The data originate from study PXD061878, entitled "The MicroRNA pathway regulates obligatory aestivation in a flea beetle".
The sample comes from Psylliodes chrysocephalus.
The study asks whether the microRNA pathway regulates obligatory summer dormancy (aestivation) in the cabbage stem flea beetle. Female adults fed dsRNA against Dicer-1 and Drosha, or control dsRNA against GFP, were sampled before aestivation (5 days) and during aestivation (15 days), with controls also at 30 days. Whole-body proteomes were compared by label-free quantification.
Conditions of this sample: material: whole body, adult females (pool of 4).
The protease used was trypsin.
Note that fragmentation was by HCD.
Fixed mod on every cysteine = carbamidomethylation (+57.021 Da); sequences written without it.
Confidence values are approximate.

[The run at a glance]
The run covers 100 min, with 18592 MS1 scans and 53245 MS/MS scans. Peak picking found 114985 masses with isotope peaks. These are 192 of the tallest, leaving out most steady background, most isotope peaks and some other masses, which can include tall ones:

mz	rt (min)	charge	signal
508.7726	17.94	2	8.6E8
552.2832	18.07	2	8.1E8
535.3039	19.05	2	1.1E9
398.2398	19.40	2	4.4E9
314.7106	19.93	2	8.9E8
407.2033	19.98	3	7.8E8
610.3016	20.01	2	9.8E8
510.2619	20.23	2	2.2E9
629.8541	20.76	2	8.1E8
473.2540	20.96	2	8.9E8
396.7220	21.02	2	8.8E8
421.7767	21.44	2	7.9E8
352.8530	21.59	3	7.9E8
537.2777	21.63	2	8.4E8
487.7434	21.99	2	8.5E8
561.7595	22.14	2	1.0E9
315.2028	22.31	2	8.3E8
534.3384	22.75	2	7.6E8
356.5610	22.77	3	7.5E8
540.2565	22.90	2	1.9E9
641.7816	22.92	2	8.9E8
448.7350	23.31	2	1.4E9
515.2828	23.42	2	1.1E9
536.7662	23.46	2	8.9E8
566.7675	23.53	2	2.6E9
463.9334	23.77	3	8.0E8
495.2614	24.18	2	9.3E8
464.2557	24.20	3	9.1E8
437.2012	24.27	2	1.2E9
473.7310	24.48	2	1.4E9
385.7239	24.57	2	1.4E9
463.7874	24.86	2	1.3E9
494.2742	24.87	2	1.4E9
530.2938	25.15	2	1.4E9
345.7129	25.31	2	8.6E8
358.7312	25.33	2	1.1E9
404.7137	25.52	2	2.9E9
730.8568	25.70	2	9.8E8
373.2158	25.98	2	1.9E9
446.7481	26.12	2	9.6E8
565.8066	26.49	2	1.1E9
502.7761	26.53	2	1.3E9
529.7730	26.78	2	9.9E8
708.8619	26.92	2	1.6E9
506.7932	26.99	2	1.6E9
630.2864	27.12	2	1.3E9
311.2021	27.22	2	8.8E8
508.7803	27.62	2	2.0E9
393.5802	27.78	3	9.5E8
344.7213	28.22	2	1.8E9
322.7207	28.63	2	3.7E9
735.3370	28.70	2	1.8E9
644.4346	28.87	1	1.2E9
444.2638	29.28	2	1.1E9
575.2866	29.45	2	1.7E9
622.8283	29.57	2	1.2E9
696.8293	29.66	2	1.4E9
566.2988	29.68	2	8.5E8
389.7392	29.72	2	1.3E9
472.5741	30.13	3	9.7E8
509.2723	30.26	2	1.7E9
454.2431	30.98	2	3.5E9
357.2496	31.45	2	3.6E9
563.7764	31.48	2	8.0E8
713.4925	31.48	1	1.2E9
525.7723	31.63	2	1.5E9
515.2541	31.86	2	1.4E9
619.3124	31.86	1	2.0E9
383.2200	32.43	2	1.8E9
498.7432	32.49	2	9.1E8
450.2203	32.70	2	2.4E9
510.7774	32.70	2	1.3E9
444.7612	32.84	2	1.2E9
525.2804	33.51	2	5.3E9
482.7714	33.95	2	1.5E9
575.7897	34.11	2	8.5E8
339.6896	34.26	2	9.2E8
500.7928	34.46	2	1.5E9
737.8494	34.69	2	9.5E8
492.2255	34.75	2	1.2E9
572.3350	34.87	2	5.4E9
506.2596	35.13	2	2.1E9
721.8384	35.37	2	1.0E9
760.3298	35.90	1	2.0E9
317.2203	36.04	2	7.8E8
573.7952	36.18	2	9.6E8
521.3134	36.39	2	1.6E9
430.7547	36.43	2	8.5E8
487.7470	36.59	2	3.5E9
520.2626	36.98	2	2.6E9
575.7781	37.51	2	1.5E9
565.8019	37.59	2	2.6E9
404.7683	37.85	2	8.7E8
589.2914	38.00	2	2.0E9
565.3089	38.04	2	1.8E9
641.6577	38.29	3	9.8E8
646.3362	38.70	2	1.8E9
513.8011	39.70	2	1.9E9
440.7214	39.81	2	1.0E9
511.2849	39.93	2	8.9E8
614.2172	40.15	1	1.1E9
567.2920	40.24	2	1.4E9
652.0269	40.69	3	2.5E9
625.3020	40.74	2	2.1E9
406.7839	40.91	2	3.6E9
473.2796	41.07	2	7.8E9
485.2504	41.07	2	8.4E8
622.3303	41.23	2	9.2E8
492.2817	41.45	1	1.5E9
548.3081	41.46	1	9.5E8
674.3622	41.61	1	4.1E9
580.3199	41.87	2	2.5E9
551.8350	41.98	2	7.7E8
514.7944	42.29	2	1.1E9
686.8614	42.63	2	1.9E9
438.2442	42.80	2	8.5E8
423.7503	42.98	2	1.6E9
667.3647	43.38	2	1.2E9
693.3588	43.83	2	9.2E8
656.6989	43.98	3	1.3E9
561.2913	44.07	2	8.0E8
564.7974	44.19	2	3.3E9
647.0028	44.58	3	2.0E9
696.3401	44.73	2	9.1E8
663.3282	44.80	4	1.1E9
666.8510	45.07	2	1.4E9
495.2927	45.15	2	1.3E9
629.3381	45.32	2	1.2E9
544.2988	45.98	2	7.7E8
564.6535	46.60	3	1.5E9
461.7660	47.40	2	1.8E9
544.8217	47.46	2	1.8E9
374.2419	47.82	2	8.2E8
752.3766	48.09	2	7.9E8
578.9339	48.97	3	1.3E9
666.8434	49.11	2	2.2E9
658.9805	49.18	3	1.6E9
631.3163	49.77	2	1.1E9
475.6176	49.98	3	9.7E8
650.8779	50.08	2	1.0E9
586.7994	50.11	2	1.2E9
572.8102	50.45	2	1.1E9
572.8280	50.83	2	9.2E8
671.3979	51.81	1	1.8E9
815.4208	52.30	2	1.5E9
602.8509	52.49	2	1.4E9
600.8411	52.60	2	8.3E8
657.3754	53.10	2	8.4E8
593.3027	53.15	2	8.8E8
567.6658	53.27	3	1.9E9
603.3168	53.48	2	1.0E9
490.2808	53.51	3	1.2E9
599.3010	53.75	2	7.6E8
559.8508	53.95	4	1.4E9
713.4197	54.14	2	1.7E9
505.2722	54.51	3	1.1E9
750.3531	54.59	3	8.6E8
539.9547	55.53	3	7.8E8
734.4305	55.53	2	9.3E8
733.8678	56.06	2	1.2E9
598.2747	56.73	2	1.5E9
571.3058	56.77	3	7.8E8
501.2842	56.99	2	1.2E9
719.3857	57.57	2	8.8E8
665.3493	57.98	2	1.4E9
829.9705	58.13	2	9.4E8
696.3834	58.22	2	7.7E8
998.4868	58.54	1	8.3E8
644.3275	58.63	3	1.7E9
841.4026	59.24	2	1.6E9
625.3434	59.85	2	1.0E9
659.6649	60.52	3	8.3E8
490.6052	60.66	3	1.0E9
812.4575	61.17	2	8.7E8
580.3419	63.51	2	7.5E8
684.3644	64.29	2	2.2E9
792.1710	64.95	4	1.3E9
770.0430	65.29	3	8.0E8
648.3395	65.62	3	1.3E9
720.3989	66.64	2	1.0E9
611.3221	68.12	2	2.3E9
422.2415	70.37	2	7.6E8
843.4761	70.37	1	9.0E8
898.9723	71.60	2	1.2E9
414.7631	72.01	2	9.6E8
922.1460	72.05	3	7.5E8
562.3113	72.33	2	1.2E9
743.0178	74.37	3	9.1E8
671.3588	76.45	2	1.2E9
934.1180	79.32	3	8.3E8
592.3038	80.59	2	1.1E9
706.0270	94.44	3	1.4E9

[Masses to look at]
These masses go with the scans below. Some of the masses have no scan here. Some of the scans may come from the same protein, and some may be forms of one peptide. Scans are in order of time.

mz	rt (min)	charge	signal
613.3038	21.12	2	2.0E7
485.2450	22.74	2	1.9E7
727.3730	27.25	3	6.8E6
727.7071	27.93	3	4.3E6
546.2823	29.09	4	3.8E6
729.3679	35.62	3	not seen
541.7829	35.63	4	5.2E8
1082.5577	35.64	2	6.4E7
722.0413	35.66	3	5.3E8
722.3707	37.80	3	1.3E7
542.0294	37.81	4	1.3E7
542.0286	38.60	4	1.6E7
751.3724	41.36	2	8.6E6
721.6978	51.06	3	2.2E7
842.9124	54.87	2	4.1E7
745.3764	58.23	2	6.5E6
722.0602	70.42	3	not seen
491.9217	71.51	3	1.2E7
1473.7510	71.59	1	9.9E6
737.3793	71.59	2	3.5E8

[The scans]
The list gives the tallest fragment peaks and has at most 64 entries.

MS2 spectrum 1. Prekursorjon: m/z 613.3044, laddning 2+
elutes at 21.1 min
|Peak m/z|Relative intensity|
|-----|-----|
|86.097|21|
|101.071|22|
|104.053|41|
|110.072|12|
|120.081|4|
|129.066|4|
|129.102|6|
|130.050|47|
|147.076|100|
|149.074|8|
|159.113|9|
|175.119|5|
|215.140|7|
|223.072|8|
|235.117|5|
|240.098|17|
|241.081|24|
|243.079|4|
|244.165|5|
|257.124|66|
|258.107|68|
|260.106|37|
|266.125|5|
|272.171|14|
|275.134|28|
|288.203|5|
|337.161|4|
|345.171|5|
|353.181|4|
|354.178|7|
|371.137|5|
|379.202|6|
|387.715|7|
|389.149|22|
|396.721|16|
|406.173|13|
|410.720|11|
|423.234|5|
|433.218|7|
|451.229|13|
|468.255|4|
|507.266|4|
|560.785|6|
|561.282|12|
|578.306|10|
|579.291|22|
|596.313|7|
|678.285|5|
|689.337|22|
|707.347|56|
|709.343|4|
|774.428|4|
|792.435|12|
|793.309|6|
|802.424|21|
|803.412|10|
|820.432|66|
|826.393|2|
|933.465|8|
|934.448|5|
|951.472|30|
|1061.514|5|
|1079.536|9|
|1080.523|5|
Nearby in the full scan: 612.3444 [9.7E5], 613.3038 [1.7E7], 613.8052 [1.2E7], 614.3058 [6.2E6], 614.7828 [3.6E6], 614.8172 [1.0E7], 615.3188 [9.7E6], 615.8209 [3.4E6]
Fragment annotation:
- y1 +Q, 147.076
- y2 +Q, 275.134
- y3 +M, 406.173
- b4, 451.229
- b5 +Q, 579.291
- b6 +Q, 707.347
- b6^2+, 354.178
- b7 +I, 820.432
- b7^2+, 410.720
- b8 +M, 951.472
- b9 +Q, 1079.536
- y1-H2O, 129.066
- y1-NH3, 130.050
- y2-H2O, 257.124
- y2-NH3, 258.107
- y3-NH3, 389.149
- b4-H2O, 433.218
- b5-H2O, 561.282
- b6-H2O, 689.337
- b6-H2O^2+, 345.171
- b7-H2O, 802.424
- b7-NH3, 803.412
- b8-H2O, 933.465
- b8-NH3, 934.448
- b9-H2O, 1061.514
- a2, 215.140
- a4, 423.234
- a7, 792.435
- MQ internal, 260.106
- HQ internal, 266.125
- AHQ internal, 337.161
- HQQI internal, 507.266
- imm(L/I), 86.097
- imm(Q), 101.071
- imm(M), 104.053
- imm(H), 110.072
Proposed sequence: ELAHQQIMQQ
Confidence: almost certain

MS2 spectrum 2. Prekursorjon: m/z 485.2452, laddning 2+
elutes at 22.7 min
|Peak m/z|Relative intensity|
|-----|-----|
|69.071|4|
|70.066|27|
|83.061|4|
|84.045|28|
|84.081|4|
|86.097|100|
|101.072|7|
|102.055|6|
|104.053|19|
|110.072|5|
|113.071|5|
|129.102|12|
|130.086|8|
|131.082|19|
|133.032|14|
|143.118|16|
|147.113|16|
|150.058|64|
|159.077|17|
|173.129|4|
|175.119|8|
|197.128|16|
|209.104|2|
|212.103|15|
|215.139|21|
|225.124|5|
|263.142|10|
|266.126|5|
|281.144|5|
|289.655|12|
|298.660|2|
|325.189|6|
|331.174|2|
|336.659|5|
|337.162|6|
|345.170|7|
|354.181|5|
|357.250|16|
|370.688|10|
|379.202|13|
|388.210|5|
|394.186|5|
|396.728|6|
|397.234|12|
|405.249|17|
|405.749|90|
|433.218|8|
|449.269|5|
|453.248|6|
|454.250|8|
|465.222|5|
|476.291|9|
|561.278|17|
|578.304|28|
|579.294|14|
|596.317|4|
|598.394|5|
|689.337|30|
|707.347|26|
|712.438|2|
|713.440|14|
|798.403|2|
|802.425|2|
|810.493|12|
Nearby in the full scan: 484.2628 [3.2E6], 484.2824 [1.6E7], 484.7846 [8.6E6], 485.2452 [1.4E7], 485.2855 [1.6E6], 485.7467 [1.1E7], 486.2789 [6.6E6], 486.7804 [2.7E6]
Fragment annotation:
- y1 +M, 150.058
- y2 +I, 263.142
- b5, 579.294
- b6 +Q, 707.347
- b6^2+, 354.181
- b2-H2O, 225.124
- b4-H2O, 433.218
- b5-H2O, 561.278
- b5-H2O^2+, 281.144
- b6-H2O, 689.337
- b6-H2O^2+, 345.170
- b7-H2O, 802.425
- a1, 102.055
- a2, 215.139
- AHQ internal, 337.162
- HQQ internal, 394.186
- AHQQ internal, 465.222
- imm(E-H2O), 84.045
- imm(L/I), 86.097
- imm(Q), 101.072
- imm(M), 104.053
- imm(H), 110.072
Proposed sequence: ELAHQQIM
Confidence: less likely

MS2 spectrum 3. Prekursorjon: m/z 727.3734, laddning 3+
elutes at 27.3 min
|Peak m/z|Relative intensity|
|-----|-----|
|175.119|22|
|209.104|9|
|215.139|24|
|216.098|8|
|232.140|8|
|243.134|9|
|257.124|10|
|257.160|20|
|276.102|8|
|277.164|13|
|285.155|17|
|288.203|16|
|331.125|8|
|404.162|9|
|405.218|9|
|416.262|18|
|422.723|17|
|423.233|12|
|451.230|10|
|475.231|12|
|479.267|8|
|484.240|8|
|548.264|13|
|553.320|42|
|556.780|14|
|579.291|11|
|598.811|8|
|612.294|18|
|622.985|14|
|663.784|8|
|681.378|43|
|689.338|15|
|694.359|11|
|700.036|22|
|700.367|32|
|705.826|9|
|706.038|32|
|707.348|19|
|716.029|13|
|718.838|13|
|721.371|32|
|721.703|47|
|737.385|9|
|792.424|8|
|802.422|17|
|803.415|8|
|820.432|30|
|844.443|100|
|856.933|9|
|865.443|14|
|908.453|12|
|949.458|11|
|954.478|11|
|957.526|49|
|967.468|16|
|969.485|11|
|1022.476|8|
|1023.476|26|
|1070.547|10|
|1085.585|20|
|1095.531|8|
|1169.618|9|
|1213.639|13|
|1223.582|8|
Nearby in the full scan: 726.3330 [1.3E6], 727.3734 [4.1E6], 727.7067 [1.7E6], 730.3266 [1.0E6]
Relative to scan 1, the neutral mass is about 954.50 Da heavier. Recurring here: that scan's b4, b5, b6 and b7.
Fragment annotation:
- y1 +R, 175.119
- y2 +L, 288.203
- y3 +Q, 416.262
- y4 +H, 553.320
- y4^2+, 277.164
- y5 +Q, 681.378
- y6 +Y, 844.443
- y6^2+, 422.723
- y7 +I, 957.526
- y7^2+, 479.267
- y8 +Q, 1085.585
- y9 +Q, 1213.639
- y11^2+ +IM[+15.9949], 737.385
- y13^2+ +QQ, 865.443
- y14^3+ +H, 622.985
- y15^2+ +A, 969.485
- b2 +EL, 243.134
- b4 +AH, 451.230
- b5 +Q, 579.291
- b6 +Q, 707.348
- b7 +I, 820.432
- b8 +M[+15.9949], 967.468
- b8^2+, 484.240
- b9 +Q, 1095.531
- b9^2+, 548.264
- b10 +Q, 1223.582
- b10^2+, 612.294
- y9-NH3^2+, 598.811
- y13-NH3^2+, 856.933
- b6-H2O, 689.338
- b7-H2O, 802.422
- b8-H2O, 949.458
- b8-H2O^2+, 475.231
- a2, 215.139
- a4, 423.233
- precursor-CH4SO^3+, 706.038
- precursor-H2O^3+, 721.371
- precursor-NH3^3+, 721.703
- AH internal, 209.104
- QQ internal, 257.124
- M[+15.9949]Q internal, 276.102
- M[+15.9949]QQ internal, 404.162
Proposed sequence: ELAHQQIM[+15.9949]QQIYQHQLR
Confidence: almost certain

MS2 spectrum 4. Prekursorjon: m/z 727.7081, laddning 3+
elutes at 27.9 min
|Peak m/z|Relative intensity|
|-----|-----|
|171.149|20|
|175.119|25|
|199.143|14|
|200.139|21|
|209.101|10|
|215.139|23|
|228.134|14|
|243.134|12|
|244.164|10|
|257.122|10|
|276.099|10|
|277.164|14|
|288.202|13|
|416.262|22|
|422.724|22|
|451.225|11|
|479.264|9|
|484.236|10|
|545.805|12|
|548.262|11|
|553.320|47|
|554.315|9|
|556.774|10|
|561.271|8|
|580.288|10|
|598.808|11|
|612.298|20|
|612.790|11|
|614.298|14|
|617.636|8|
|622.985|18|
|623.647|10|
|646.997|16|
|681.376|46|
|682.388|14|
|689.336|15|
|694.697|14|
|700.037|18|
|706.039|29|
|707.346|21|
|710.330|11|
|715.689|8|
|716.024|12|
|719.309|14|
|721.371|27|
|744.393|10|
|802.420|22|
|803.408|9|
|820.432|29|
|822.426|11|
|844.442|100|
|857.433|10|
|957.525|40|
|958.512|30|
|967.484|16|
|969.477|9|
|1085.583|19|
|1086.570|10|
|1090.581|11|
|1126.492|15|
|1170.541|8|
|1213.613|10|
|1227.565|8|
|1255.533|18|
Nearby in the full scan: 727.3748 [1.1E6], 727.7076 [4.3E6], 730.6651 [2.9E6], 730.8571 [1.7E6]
Fragment annotation:
- y1 +R, 175.119
- y2 +L, 288.202
- y3 +Q, 416.262
- y4 +H, 553.320
- y4^2+, 277.164
- y5 +Q, 681.376
- y6 +Y, 844.442
- y6^2+, 422.724
- y7 +I, 957.525
- y7^2+, 479.264
- y8 +Q, 1085.583
- y14^3+, 622.985
- y15^2+ +A, 969.477
- b2 +EL, 243.134
- b4 +AH, 451.225
- b6 +QQ, 707.346
- b7 +I, 820.432
- b8^2+ +M[+15.9949], 484.236
- b9^2+ +Q, 548.262
- b10^2+ +Q, 612.298
- y9-NH3^2+, 598.808
- b5-H2O, 561.271
- b6-H2O, 689.336
- b7-H2O, 802.420
- b7-NH3, 803.408
- a2, 215.139
- precursor-CH4SO^3+, 706.039
- precursor-H2O^3+, 721.371
- AH internal, 209.101
- QQ internal, 257.122
- M[+15.9949]Q internal, 276.099
Proposed sequence: ELAHQQIM[+15.9949]QQIYQHQLR via the M+1 peak
Confidence: almost certain

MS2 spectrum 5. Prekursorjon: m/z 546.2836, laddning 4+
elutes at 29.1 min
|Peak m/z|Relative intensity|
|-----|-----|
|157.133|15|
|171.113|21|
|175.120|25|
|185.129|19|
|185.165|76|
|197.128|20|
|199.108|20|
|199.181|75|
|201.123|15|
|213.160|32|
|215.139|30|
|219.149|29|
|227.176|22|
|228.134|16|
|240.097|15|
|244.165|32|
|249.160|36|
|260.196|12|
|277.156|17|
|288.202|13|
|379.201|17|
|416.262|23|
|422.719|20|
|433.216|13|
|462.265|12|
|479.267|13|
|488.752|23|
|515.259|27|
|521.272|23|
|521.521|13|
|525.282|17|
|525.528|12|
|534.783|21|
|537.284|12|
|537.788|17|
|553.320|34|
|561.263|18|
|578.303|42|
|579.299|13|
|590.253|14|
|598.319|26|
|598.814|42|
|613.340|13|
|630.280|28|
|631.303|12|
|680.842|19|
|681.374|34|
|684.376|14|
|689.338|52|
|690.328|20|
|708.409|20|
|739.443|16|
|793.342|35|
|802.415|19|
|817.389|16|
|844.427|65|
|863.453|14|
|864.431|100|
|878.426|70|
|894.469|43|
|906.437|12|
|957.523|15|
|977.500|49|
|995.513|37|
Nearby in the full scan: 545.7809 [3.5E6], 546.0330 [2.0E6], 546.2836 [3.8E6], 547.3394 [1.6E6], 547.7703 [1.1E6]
Fragment annotation:
- y1 +R, 175.120
- y2 +L, 288.202
- y3 +Q, 416.262
- y4 +H, 553.320
- y5 +Q, 681.374
- y6 +Y, 844.427
- y6^2+, 422.719
- y7 +I, 957.523
- y7^2+, 479.267
- y10^2+ +M[+15.9949]QQ, 680.842
- b5, 579.299
- y8-NH3^2+, 534.783
- y9-NH3^2+, 598.814
- b4-H2O, 433.216
- b6-H2O, 689.338
- b6-NH3, 690.328
- b7-H2O, 802.415
- a2, 215.139
Proposed sequence: ELAHQQIM[+15.9949]QQIYQHQLR via the M+2 peak
Confidence: almost certain

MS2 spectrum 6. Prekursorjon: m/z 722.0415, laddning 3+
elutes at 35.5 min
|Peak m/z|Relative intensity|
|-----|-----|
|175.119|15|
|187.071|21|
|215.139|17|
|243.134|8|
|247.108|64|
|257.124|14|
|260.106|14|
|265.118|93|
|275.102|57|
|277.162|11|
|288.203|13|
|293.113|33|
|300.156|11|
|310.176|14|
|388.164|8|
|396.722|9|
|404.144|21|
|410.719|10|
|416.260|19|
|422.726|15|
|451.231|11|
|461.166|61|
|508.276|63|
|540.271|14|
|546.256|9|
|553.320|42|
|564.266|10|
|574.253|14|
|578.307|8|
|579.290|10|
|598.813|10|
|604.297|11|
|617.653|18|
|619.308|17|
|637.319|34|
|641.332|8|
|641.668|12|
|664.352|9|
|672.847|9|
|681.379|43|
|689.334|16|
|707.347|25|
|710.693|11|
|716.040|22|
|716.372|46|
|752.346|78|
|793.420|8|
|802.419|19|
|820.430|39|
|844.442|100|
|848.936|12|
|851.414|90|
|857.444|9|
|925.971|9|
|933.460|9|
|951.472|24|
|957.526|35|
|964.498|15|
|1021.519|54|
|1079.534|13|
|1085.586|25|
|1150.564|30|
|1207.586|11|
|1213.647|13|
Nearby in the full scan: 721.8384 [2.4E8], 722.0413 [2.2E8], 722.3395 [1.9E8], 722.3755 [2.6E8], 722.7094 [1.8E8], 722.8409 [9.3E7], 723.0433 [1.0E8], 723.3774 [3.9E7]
Compared with scan 3, this peptide measures about 16.00 Da lighter. Shared peaks include scan 3's y4, y4^2+, y5, y6, y6^2+, y7, y8 and y9. Moved by the same mass, divided by the ion's charge: scan 3's b8 to 951.472, b9 to 1079.534, b9^2+ to 540.271, b10 to 1207.586, b10^2+ to 604.297.
Fragment annotation:
- y1 +R, 175.119
- y2 +L, 288.203
- y3 +Q, 416.260
- y4 +H, 553.320
- y4^2+, 277.162
- y5 +Q, 681.379
- y6 +Y, 844.442
- y6^2+, 422.726
- y7 +I, 957.526
- y8 +Q, 1085.586
- y9 +Q, 1213.647
- y10^2+ +M, 672.847
- y12^2+ +QI, 793.420
- y13^2+ +Q, 857.444
- y14^2+ +H, 925.971
- y14^3+, 617.653
- y15^3+ +A, 641.332
- b2 +EL, 243.134
- b4 +AH, 451.231
- b5 +Q, 579.290
- b6 +Q, 707.347
- b7 +I, 820.430
- b7^2+, 410.719
- b8 +M, 951.472
- b9 +Q, 1079.534
- b9^2+, 540.271
- b10 +Q, 1207.586
- b10^2+, 604.297
- y5-NH3, 664.352
- y9-NH3^2+, 598.813
- y13-NH3^2+, 848.936
- b6-H2O, 689.334
- b7-H2O, 802.419
- b8-H2O, 933.460
- a2, 215.139
- precursor-H2O^3+, 716.040
- precursor-NH3^3+, 716.372
- QQ internal, 257.124
- MQ internal, 260.106
- MQQ internal, 388.164
- y15^3+ iso1, 641.668
Proposed sequence: ELAHQQIMQQIYQHQLR
Confidence: almost certain
Likely co-fragmented peptide: EYEGLVDEPTYK, 2+, precursor 721.84. Ions: b2 293.113, y2 310.176, y4 508.276, y5 637.319, y6 752.346, y7 851.414, y8 964.498, y9 1021.519, y10 1150.564

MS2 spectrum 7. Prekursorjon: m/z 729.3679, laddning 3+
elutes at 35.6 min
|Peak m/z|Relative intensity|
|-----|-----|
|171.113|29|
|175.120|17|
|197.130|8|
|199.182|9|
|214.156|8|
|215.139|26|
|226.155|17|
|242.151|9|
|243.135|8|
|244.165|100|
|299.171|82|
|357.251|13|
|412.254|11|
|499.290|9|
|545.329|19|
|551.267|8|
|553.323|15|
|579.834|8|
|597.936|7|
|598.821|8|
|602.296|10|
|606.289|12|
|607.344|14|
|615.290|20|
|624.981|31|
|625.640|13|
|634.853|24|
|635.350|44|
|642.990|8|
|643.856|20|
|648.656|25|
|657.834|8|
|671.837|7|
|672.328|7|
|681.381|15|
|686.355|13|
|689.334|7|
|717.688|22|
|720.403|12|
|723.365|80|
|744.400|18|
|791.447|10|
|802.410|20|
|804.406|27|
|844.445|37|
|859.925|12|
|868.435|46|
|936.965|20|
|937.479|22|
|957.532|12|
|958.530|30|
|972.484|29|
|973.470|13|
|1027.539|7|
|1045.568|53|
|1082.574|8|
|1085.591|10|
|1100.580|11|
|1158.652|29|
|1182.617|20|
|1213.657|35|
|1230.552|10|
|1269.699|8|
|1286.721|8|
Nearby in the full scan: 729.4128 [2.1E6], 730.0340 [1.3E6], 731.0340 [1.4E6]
Fragment annotation: none
Proposed sequence: unassigned

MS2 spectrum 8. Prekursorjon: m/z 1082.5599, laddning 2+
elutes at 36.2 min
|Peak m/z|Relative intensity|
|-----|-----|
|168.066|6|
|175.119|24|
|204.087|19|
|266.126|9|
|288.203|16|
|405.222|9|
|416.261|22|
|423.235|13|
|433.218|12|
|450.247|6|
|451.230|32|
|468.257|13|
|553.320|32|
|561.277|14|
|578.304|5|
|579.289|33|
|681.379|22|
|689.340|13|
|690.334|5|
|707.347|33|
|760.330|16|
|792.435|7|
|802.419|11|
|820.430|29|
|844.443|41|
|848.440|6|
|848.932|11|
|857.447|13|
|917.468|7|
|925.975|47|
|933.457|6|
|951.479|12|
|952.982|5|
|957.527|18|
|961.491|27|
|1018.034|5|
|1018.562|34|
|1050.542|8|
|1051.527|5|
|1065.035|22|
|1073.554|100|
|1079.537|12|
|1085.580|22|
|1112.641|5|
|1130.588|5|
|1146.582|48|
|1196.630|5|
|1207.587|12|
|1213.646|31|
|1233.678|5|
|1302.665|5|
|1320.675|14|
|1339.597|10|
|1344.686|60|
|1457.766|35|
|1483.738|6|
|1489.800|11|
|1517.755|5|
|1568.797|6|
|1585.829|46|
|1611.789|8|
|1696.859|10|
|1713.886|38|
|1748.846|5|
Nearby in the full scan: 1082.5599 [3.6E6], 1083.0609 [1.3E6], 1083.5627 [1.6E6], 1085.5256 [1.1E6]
Same neutral mass as scan 6, at another charge. Shared peaks include that scan's y4, y5, y6, y7, y8, y9, y13^2+ and y14^2+.
Fragment annotation:
- y1 +R, 175.119
- y2 +L, 288.203
- y3 +Q, 416.261
- y4 +H, 553.320
- y5 +Q, 681.379
- y6 +Y, 844.443
- y7 +I, 957.527
- y8 +Q, 1085.580
- y9 +Q, 1213.646
- y10 +M, 1344.686
- y11 +I, 1457.766
- y12 +Q, 1585.829
- y13 +Q, 1713.886
- y13^2+, 857.447
- y14^2+ +H, 925.975
- y15^2+ +A, 961.491
- y16^2+ +L, 1018.034
- b4, 451.230
- b5 +Q, 579.289
- b6 +Q, 707.347
- b7 +I, 820.430
- b8 +M, 951.479
- b9 +Q, 1079.537
- b10 +Q, 1207.587
- b11 +I, 1320.675
- b12 +Y, 1483.738
- b13 +Q, 1611.789
- b14 +H, 1748.846
- y12-NH3, 1568.797
- y13-NH3, 1696.859
- y13-NH3^2+, 848.932
- y14-NH3^2+, 917.468
- y15-NH3^2+, 952.982
- b4-H2O, 433.218
- b5-H2O, 561.277
- b6-H2O, 689.340
- b7-H2O, 802.419
- b8-H2O, 933.457
- b11-H2O, 1302.665
- a4, 423.235
- a7, 792.435
- precursor-H2O^2+, 1073.554
- HQ internal, 266.126
- LAHQ internal, 450.247
Proposed sequence: ELAHQQIMQQIYQHQLR
Confidence: almost certain

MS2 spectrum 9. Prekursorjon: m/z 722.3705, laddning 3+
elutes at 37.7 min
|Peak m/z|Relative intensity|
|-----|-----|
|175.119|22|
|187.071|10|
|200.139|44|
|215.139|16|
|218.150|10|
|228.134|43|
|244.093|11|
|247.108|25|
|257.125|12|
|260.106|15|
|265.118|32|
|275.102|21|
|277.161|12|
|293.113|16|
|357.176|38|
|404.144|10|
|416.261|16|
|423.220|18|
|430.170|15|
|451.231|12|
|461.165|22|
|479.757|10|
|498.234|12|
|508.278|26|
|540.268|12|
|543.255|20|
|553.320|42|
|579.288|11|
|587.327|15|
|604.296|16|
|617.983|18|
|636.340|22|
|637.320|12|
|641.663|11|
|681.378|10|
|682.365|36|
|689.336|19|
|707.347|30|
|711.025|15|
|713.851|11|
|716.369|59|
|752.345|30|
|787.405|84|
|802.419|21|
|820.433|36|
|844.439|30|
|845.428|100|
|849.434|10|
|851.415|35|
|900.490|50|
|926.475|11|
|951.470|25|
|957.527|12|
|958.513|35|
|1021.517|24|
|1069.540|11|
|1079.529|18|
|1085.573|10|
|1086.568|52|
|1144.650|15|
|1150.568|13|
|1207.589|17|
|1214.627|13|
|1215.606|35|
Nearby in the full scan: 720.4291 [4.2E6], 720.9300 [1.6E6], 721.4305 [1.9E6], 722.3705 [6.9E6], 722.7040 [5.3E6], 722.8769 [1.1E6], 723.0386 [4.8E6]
Compared with scan 8, the neutral mass is about 0.98 Da heavier. Recurring here: scan 8's b6, b7, b8, b9, b10, y1, y3 and y4. Shifted by that mass: scan 8's y5 to 682.365, y6 to 845.428, y7 to 958.513, y8 to 1086.568, y9 to 1214.627.
Fragment annotation:
- y1 +R, 175.119
- y3 +QL, 416.261
- y4 +H, 553.320
- y4^2+, 277.161
- y5 +Q[+0.9840], 682.365
- y6 +Y, 845.428
- y6^2+, 423.220
- y7 +I, 958.513
- y7^2+, 479.757
- y8 +Q, 1086.568
- y9 +Q, 1214.627
- y14^2+, 926.475
- y14^3+, 617.983
- y15^3+ +A, 641.663
- b4, 451.231
- b5 +Q, 579.288
- b6 +Q, 707.347
- b7 +I, 820.433
- b8 +M, 951.470
- b9 +Q, 1079.529
- b9^2+, 540.268
- b10 +Q, 1207.589
- b10^2+, 604.296
- y8-NH3, 1069.540
- y13-NH3^2+, 849.434
- b6-H2O, 689.336
- b7-H2O, 802.419
- a2, 215.139
- precursor-H2O^3+, 716.369
- QQ internal, 257.125
- MQ internal, 260.106
- YQ[+0.9840]-CO internal, 265.118
- YQ[+0.9840] internal, 293.113
- YQ[+0.9840]H internal, 430.170
- IYQ[+0.9840]H internal, 543.255
Proposed sequence: ELAHQQIMQQIYQ[+0.9840]HQLR
Confidence: almost certain

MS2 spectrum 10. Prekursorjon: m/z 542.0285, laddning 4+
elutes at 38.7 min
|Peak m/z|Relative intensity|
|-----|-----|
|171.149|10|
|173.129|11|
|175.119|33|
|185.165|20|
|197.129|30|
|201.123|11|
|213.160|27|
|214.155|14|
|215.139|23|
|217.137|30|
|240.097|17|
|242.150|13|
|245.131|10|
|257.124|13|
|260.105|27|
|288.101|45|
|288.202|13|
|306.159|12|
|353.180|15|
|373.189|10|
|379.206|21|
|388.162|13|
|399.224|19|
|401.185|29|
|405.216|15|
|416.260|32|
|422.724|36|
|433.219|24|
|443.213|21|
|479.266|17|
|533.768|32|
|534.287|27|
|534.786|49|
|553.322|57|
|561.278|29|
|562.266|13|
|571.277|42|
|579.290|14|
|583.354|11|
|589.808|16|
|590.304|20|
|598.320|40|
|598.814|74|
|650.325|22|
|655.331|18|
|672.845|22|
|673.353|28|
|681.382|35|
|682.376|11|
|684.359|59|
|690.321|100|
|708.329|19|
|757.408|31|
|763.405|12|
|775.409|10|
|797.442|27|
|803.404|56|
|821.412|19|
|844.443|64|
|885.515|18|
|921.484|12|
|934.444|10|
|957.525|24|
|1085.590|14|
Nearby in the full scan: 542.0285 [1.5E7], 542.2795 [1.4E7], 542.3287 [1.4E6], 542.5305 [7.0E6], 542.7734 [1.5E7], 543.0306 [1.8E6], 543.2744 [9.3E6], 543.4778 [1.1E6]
The same neutral mass as scan 9, in a different charge state. A modification may sit on another residue here, which would move the fragments between the two sites. Recurring here: that scan's b5, y1, y3 and y4.
Fragment annotation:
- y1 +R, 175.119
- y2 +L, 288.202
- y3 +Q, 416.260
- y4 +H, 553.322
- y5 +Q, 681.382
- y6 +Y, 844.443
- y6^2+, 422.724
- y7 +I, 957.525
- y7^2+, 479.266
- y8 +Q, 1085.590
- y9^3+ +Q, 405.216
- y10^2+ +M, 672.845
- b5, 579.290
- b6 +Q[+0.9840], 708.329
- b7 +I, 821.412
- y8-NH3^2+, 534.786
- y9-NH3^2+, 598.814
- b4-H2O, 433.219
- b5-H2O, 561.278
- b5-NH3, 562.266
- b6-H2O, 690.321
- b7-H2O, 803.404
- b8-H2O, 934.444
- a2, 215.139
- QI-CO internal, 214.155
- IM-CO internal, 217.137
- QI internal, 242.150
- IM internal, 245.131
- QQ internal, 257.124
- MQ internal, 260.105
- IMQ internal, 373.189
- HQL internal, 379.206
- MQQ internal, 388.162
- y10^2+ iso1, 673.353
Proposed sequence: ELAHQQ[+0.9840]IMQQIYQHQLR
Confidence: highly likely
Next best: ELAHQ[+0.9840]QIMQQIYQHQLR [less likely]
Localization is not certain.

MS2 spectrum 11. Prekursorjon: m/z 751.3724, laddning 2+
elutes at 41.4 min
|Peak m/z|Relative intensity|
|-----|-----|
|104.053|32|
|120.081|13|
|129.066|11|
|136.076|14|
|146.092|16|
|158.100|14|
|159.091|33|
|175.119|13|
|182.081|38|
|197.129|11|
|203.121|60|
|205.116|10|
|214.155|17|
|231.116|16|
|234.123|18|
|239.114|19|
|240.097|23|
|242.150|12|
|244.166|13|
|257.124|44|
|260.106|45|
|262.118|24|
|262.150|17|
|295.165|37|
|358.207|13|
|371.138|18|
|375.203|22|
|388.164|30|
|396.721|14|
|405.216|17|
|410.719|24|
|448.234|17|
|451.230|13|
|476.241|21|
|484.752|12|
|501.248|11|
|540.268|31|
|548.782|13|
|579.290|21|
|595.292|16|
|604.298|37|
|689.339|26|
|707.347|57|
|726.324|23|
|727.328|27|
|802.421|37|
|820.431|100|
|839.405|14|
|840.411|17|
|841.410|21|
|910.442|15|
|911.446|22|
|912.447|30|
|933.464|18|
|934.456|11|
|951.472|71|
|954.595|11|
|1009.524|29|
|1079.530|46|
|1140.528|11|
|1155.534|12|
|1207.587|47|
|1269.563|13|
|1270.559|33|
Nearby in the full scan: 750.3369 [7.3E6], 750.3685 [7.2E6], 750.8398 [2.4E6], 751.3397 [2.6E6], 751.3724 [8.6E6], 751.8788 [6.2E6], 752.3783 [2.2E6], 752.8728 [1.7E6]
Compared with scan 1, the neutral mass is about 276.14 Da heavier. Recurring here: scan 1's b4, b5, b6, b7, b7^2+, b8 and b9.
Fragment annotation:
- y1 +Y, 182.081
- y2 +I, 295.165
- b4, 451.230
- b5 +Q, 579.290
- b6 +Q, 707.347
- b7 +I, 820.431
- b7^2+, 410.719
- b8 +M, 951.472
- b8^2+, 476.241
- b9 +Q, 1079.530
- b9^2+, 540.268
- b10 +Q, 1207.587
- b10^2+, 604.298
- y3-H2O, 405.216
- b6-H2O, 689.339
- b7-H2O, 802.421
- b8-H2O, 933.464
- b10-H2O^2+, 595.292
- QI-CO internal, 214.155
- QI internal, 242.150
- QQ internal, 257.124
- MQ internal, 260.106
- MQQ internal, 388.164
- QQIM internal, 501.248
- imm(M), 104.053
- imm(Y), 136.076
Proposed sequence: ELAHQQIMQQIY
Confidence: highly likely

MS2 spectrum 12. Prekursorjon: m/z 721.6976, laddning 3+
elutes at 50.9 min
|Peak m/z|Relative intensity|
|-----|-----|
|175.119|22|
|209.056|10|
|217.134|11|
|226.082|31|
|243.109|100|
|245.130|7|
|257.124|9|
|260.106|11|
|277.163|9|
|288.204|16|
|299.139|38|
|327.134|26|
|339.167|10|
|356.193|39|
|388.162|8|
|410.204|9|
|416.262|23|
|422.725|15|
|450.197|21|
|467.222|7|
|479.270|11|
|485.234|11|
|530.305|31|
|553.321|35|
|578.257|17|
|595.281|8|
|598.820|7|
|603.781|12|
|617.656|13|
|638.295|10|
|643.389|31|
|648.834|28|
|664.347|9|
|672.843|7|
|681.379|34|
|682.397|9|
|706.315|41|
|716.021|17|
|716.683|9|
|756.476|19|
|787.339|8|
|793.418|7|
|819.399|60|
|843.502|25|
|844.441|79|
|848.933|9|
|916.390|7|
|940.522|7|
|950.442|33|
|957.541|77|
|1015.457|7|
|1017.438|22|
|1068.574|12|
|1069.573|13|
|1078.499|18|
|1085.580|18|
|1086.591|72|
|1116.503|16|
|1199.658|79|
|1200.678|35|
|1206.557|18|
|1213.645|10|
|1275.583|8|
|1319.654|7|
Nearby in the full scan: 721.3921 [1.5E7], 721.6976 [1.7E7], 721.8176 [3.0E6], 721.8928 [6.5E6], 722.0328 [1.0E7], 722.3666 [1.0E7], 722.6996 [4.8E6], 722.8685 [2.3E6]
Fragment annotation:
- y1 +R, 175.119
- y2 +L, 288.204
- y3 +Q, 416.262
- y4 +H, 553.321
- y4^2+, 277.163
- y5 +Q, 681.379
- y6 +Y, 844.441
- y6^2+, 422.725
- y7^2+ +I, 479.270
- y8 +Q, 1085.580
- y9^2+ +Q[-17.0265], 598.820
- y13^2+, 848.933
- b4, 467.222
- b5 +Q, 595.281
- b9, 1078.499
- b10 +Q, 1206.557
- b10^2+, 603.781
- b11 +I, 1319.654
- y5-NH3, 664.347
- b5-NH3, 578.257
- b6-NH3, 706.315
- b7-NH3, 819.399
- b7-NH3^2+, 410.204
- b8-NH3, 950.442
- precursor-NH3^3+, 716.021
- IM internal, 245.130
- QQ internal, 257.124
Proposed sequence: ELAH[+15.9949]QQIMQ[-17.0265]QIYQHQLR
Confidence: about even
Next best: ELAHQ[-17.0265]QIM[+15.9949]QQIYQHQLR [less likely]; ELAHQQ[-17.0265]IM[+15.9949]QQIYQHQLR [less likely]
Localization is not certain.

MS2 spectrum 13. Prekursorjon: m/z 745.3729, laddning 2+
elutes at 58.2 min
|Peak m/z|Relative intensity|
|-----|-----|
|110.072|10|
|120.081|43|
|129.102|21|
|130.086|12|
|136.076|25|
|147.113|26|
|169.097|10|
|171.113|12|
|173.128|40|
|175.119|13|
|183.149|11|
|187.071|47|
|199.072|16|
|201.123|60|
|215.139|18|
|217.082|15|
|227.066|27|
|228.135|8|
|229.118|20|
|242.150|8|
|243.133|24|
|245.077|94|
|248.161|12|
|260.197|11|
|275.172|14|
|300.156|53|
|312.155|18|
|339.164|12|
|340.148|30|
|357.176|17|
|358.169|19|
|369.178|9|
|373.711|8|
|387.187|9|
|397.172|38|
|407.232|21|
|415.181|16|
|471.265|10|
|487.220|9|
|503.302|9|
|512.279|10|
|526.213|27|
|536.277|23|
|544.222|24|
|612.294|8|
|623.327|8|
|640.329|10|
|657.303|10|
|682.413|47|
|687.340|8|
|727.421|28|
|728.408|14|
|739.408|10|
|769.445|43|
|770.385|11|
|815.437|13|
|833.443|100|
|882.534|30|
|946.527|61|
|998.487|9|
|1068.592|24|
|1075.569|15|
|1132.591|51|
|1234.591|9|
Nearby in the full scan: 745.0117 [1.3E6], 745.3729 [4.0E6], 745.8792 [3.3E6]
Fragment annotation:
- y1 +K, 147.113
- y2 +L, 260.197
- y3 +M[+15.9949], 407.232
- y4 +E, 536.277
- y6^2+ +PI, 373.711
- y7 +S, 833.443
- y8 +L, 946.527
- y9 +E, 1075.569
- y10 +G, 1132.591
- b2 +ED, 245.077
- b4 +LG, 415.181
- b5 +E, 544.222
- b6 +L, 657.303
- y1-H2O, 129.102
- y1-NH3, 130.086
- y6-CH4SO, 682.413
- y7-CH4SO, 769.445
- y7-H2O, 815.437
- y8-CH4SO, 882.534
- y10-CH4SO, 1068.592
- b2-H2O, 227.066
- b3-H2O, 340.148
- b4-H2O, 397.172
- b5-H2O, 526.213
- a2, 217.082
- a4, 387.187
- LG internal, 171.113
- LS-CO internal, 173.128
- GE internal, 187.071
- LS internal, 201.123
- EL-CO internal, 215.139
- DL internal, 229.118
- EL internal, 243.133
- LGE internal, 300.156
- PIEM[+15.9949] internal, 487.220
Proposed sequence: EDLGELSPIEM[+15.9949]LK
Confidence: almost certain

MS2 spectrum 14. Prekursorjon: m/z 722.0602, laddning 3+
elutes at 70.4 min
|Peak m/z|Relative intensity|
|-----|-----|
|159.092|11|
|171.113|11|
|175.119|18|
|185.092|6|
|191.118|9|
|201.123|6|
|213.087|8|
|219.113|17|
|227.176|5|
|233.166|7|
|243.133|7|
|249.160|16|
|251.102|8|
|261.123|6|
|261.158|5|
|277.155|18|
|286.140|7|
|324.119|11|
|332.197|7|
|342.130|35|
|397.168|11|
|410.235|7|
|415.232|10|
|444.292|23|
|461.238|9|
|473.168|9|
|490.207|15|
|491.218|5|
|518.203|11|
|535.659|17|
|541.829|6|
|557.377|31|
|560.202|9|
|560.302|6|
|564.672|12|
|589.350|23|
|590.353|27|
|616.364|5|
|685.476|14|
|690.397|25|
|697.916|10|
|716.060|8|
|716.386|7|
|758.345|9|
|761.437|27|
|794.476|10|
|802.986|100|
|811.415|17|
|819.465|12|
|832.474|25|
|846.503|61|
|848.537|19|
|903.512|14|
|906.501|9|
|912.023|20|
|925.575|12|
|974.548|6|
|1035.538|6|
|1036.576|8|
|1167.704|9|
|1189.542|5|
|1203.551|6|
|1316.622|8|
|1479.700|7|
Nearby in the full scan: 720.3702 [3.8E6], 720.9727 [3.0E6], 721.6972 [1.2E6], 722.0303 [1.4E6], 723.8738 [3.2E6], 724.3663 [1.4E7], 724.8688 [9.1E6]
Fragment annotation:
- y1 +R, 175.119
- y4 +GVL, 444.292
- y5 +L, 557.377
- y6 +K, 685.476
- y7 +Y, 848.537
- y11^2+, 697.916
- y13^2+ +PL, 802.986
- y14^2+ +S, 846.503
- y15^2+ +M, 912.023
- b2 +[-17.0265]-QT, 213.087
- b3 +E, 342.130
- b4 +M, 473.168
- b5 +S, 560.202
- b10, 1203.551
- b11 +L, 1316.622
- b12 +Y, 1479.700
- y13-NH3^2+, 794.476
- y15-NH3^2+, 903.512
- b3-H2O, 324.119
- a2, 185.092
- precursor-H2O^3+, 716.060
- precursor-NH3^3+, 716.386
- LG internal, 171.113
- YL-CO internal, 249.160
- YL internal, 277.155
Proposed sequence: [-17.0265]-QTEMSPLNRYLYKLGVLR
Confidence: almost certain
Likely co-fragmented peptide: AFIEVNEEGAEAAAATGMLIR, 3+, precursor 721.69. Ions: b2 219.113, b3 332.197, b4 461.238, y5 589.350, y6 690.397, y7 761.437, y8 832.474, y10 974.548, b11 1189.542

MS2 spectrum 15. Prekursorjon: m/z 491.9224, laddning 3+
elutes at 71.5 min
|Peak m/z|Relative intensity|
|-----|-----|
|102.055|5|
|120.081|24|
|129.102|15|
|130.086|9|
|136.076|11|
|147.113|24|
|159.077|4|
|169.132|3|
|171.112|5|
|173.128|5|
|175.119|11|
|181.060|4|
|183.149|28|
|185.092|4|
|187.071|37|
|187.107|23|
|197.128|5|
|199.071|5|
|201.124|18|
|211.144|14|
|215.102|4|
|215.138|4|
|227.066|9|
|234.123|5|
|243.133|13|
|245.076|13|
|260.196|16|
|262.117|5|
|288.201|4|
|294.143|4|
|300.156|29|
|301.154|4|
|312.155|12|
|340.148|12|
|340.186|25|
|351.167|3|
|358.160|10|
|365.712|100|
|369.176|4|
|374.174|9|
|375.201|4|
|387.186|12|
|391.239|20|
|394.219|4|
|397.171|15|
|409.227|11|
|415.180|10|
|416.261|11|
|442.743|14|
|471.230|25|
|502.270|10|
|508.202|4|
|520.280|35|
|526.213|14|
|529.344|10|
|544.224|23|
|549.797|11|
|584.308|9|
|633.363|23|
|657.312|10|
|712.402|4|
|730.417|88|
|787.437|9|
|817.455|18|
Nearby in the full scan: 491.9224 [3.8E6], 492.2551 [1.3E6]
Against scan 13, this peptide measures about 15.99 Da lighter. Recurring here: scan 13's b2, b4, b5, b6, y1 and y2. Shifted by that mass, divided by the ion's charge: scan 13's y3 to 391.239, y4 to 520.280, y6^2+ to 365.712, y7 to 817.455.
Fragment annotation:
- y1 +K, 147.113
- y2 +L, 260.196
- y3 +M, 391.239
- y4 +E, 520.280
- y5 +I, 633.363
- y6 +P, 730.417
- y6^2+, 365.712
- y7 +S, 817.455
- y7^2+, 409.227
- b2 +ED, 245.076
- b3 +L, 358.160
- b4 +G, 415.180
- b5 +E, 544.224
- b6 +L, 657.312
- y1-H2O, 129.102
- y1-NH3, 130.086
- y4-H2O, 502.270
- y6-H2O, 712.402
- y10-H2O^2+, 549.797
- b2-H2O, 227.066
- b3-H2O, 340.148
- b4-H2O, 397.171
- b5-H2O, 526.213
- a1, 102.055
- a4, 387.186
- GE-CO internal, 159.077
- LG internal, 171.112
- LS-CO internal, 173.128
- PI-CO internal, 183.149
- SP internal, 185.092
- GE internal, 187.071
- LS internal, 201.124
- PI internal, 211.144
- EL-CO internal, 215.138
- EL internal, 243.133
- LGE internal, 300.156
- PIE internal, 340.186
- IEM internal, 374.174
- PIEM internal, 471.230
- PIEML internal, 584.308
Proposed sequence: EDLGELSPIEMLK
Confidence: almost certain

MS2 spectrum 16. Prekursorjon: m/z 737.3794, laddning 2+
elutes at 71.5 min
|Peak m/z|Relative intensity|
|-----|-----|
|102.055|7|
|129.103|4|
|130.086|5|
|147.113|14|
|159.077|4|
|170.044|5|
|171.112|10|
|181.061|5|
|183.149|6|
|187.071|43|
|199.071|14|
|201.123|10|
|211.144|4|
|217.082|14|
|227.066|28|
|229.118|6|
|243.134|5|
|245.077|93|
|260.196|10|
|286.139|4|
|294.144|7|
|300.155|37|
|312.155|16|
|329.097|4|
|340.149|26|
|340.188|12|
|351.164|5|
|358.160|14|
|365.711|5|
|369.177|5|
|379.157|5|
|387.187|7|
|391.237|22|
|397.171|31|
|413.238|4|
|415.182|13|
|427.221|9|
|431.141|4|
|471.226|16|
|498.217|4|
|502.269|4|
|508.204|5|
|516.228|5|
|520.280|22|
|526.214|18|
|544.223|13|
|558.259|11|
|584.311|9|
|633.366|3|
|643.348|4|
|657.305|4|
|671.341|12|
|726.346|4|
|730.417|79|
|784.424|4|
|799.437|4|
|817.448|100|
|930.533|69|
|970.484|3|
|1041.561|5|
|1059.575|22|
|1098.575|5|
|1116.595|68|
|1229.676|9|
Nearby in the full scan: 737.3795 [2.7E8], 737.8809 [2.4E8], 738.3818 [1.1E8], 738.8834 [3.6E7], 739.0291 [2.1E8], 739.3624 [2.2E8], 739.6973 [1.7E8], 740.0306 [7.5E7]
The same neutral mass as scan 15, at another charge and at about the same time. Recurring here: scan 15's y1, y2, y3, y4, y5, y6, y6^2+ and y7.
Fragment annotation:
- y1 +K, 147.113
- y2 +L, 260.196
- y3 +M, 391.237
- y4 +E, 520.280
- y5 +I, 633.366
- y6 +P, 730.417
- y6^2+, 365.711
- y7 +S, 817.448
- y8 +L, 930.533
- y9 +E, 1059.575
- y10 +G, 1116.595
- y11 +L, 1229.676
- b2 +ED, 245.077
- b3 +L, 358.160
- b4 +G, 415.182
- b5 +E, 544.223
- b6 +L, 657.305
- y1-H2O, 129.103
- y1-NH3, 130.086
- y4-H2O, 502.269
- y7-H2O, 799.437
- y9-H2O, 1041.561
- b2-H2O, 227.066
- b3-H2O, 340.149
- b4-H2O, 397.171
- b5-H2O, 526.214
- a1, 102.055
- a2, 217.082
- a4, 387.187
- a5, 516.228
- GE-CO internal, 159.077
- LG internal, 171.112
- PI-CO internal, 183.149
- GE internal, 187.071
- LS internal, 201.123
- PI internal, 211.144
- DL internal, 229.118
- EL internal, 243.134
- DLG internal, 286.139
- LGE internal, 300.155
- PIE internal, 340.188
- LGEL internal, 413.238
- ELSP internal, 427.221
- PIEM internal, 471.226
- PIEML internal, 584.311
Proposed sequence: EDLGELSPIEMLK
Confidence: almost certain

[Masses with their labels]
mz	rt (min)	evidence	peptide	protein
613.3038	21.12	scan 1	ELAHQQIMQQ	Uncharacterized protein (A0A9P0CBI3)
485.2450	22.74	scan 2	ELAHQQIM (only a guess)	Uncharacterized protein (A0A9P0CBI3), if the peptide is right
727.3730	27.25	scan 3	ELAHQQIM[+15.9949]QQIYQHQLR	Uncharacterized protein (A0A9P0CBI3)
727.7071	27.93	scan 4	ELAHQQIM[+15.9949]QQIYQHQLR via the M+1 peak	Uncharacterized protein (A0A9P0CBI3)
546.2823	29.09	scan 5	ELAHQQIM[+15.9949]QQIYQHQLR via the M+2 peak	Uncharacterized protein (A0A9P0CBI3)
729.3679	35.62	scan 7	no label	-
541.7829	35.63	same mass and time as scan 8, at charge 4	ELAHQQIMQQIYQHQLR	Uncharacterized protein (A0A9P0CBI3)
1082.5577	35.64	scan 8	ELAHQQIMQQIYQHQLR	Uncharacterized protein (A0A9P0CBI3)
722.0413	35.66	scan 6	ELAHQQIMQQIYQHQLR	Uncharacterized protein (A0A9P0CBI3)
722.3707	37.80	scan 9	ELAHQQIMQQIYQ[+0.9840]HQLR	Uncharacterized protein (A0A9P0CBI3)
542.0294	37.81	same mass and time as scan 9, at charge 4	ELAHQQIMQQIYQ[+0.9840]HQLR	Uncharacterized protein (A0A9P0CBI3)
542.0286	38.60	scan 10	ELAHQQ[+0.9840]IMQQIYQHQLR (site uncertain)	Uncharacterized protein (A0A9P0CBI3)
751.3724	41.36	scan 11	ELAHQQIMQQIY	Uncharacterized protein (A0A9P0CBI3)
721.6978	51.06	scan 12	ELAH[+15.9949]QQIMQ[-17.0265]QIYQHQLR (only a guess)	Uncharacterized protein (A0A9P0CBI3), if the peptide is right
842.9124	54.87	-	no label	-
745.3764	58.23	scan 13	EDLGELSPIEM[+15.9949]LK	Uncharacterized protein (A0A9P0CBI3)
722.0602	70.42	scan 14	[-17.0265]-QTEMSPLNRYLYKLGVLR	Uncharacterized protein (A0A9P0CBI3)
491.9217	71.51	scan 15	EDLGELSPIEMLK	Uncharacterized protein (A0A9P0CBI3)
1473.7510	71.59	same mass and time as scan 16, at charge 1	EDLGELSPIEMLK	Uncharacterized protein (A0A9P0CBI3)
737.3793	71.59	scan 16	EDLGELSPIEMLK	Uncharacterized protein (A0A9P0CBI3)

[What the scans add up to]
- Scans 1, 3, 4, 5, 6, 8, 9, 10, 11, 13, 14, 15 and 16: 5 peptides of Uncharacterized protein (PSYICH_LOCUS1702, A0A9P0CBI3). These scans cover residues 244-256 and 263-297 of its 375 residues. Scans 2 and 12 may belong here too.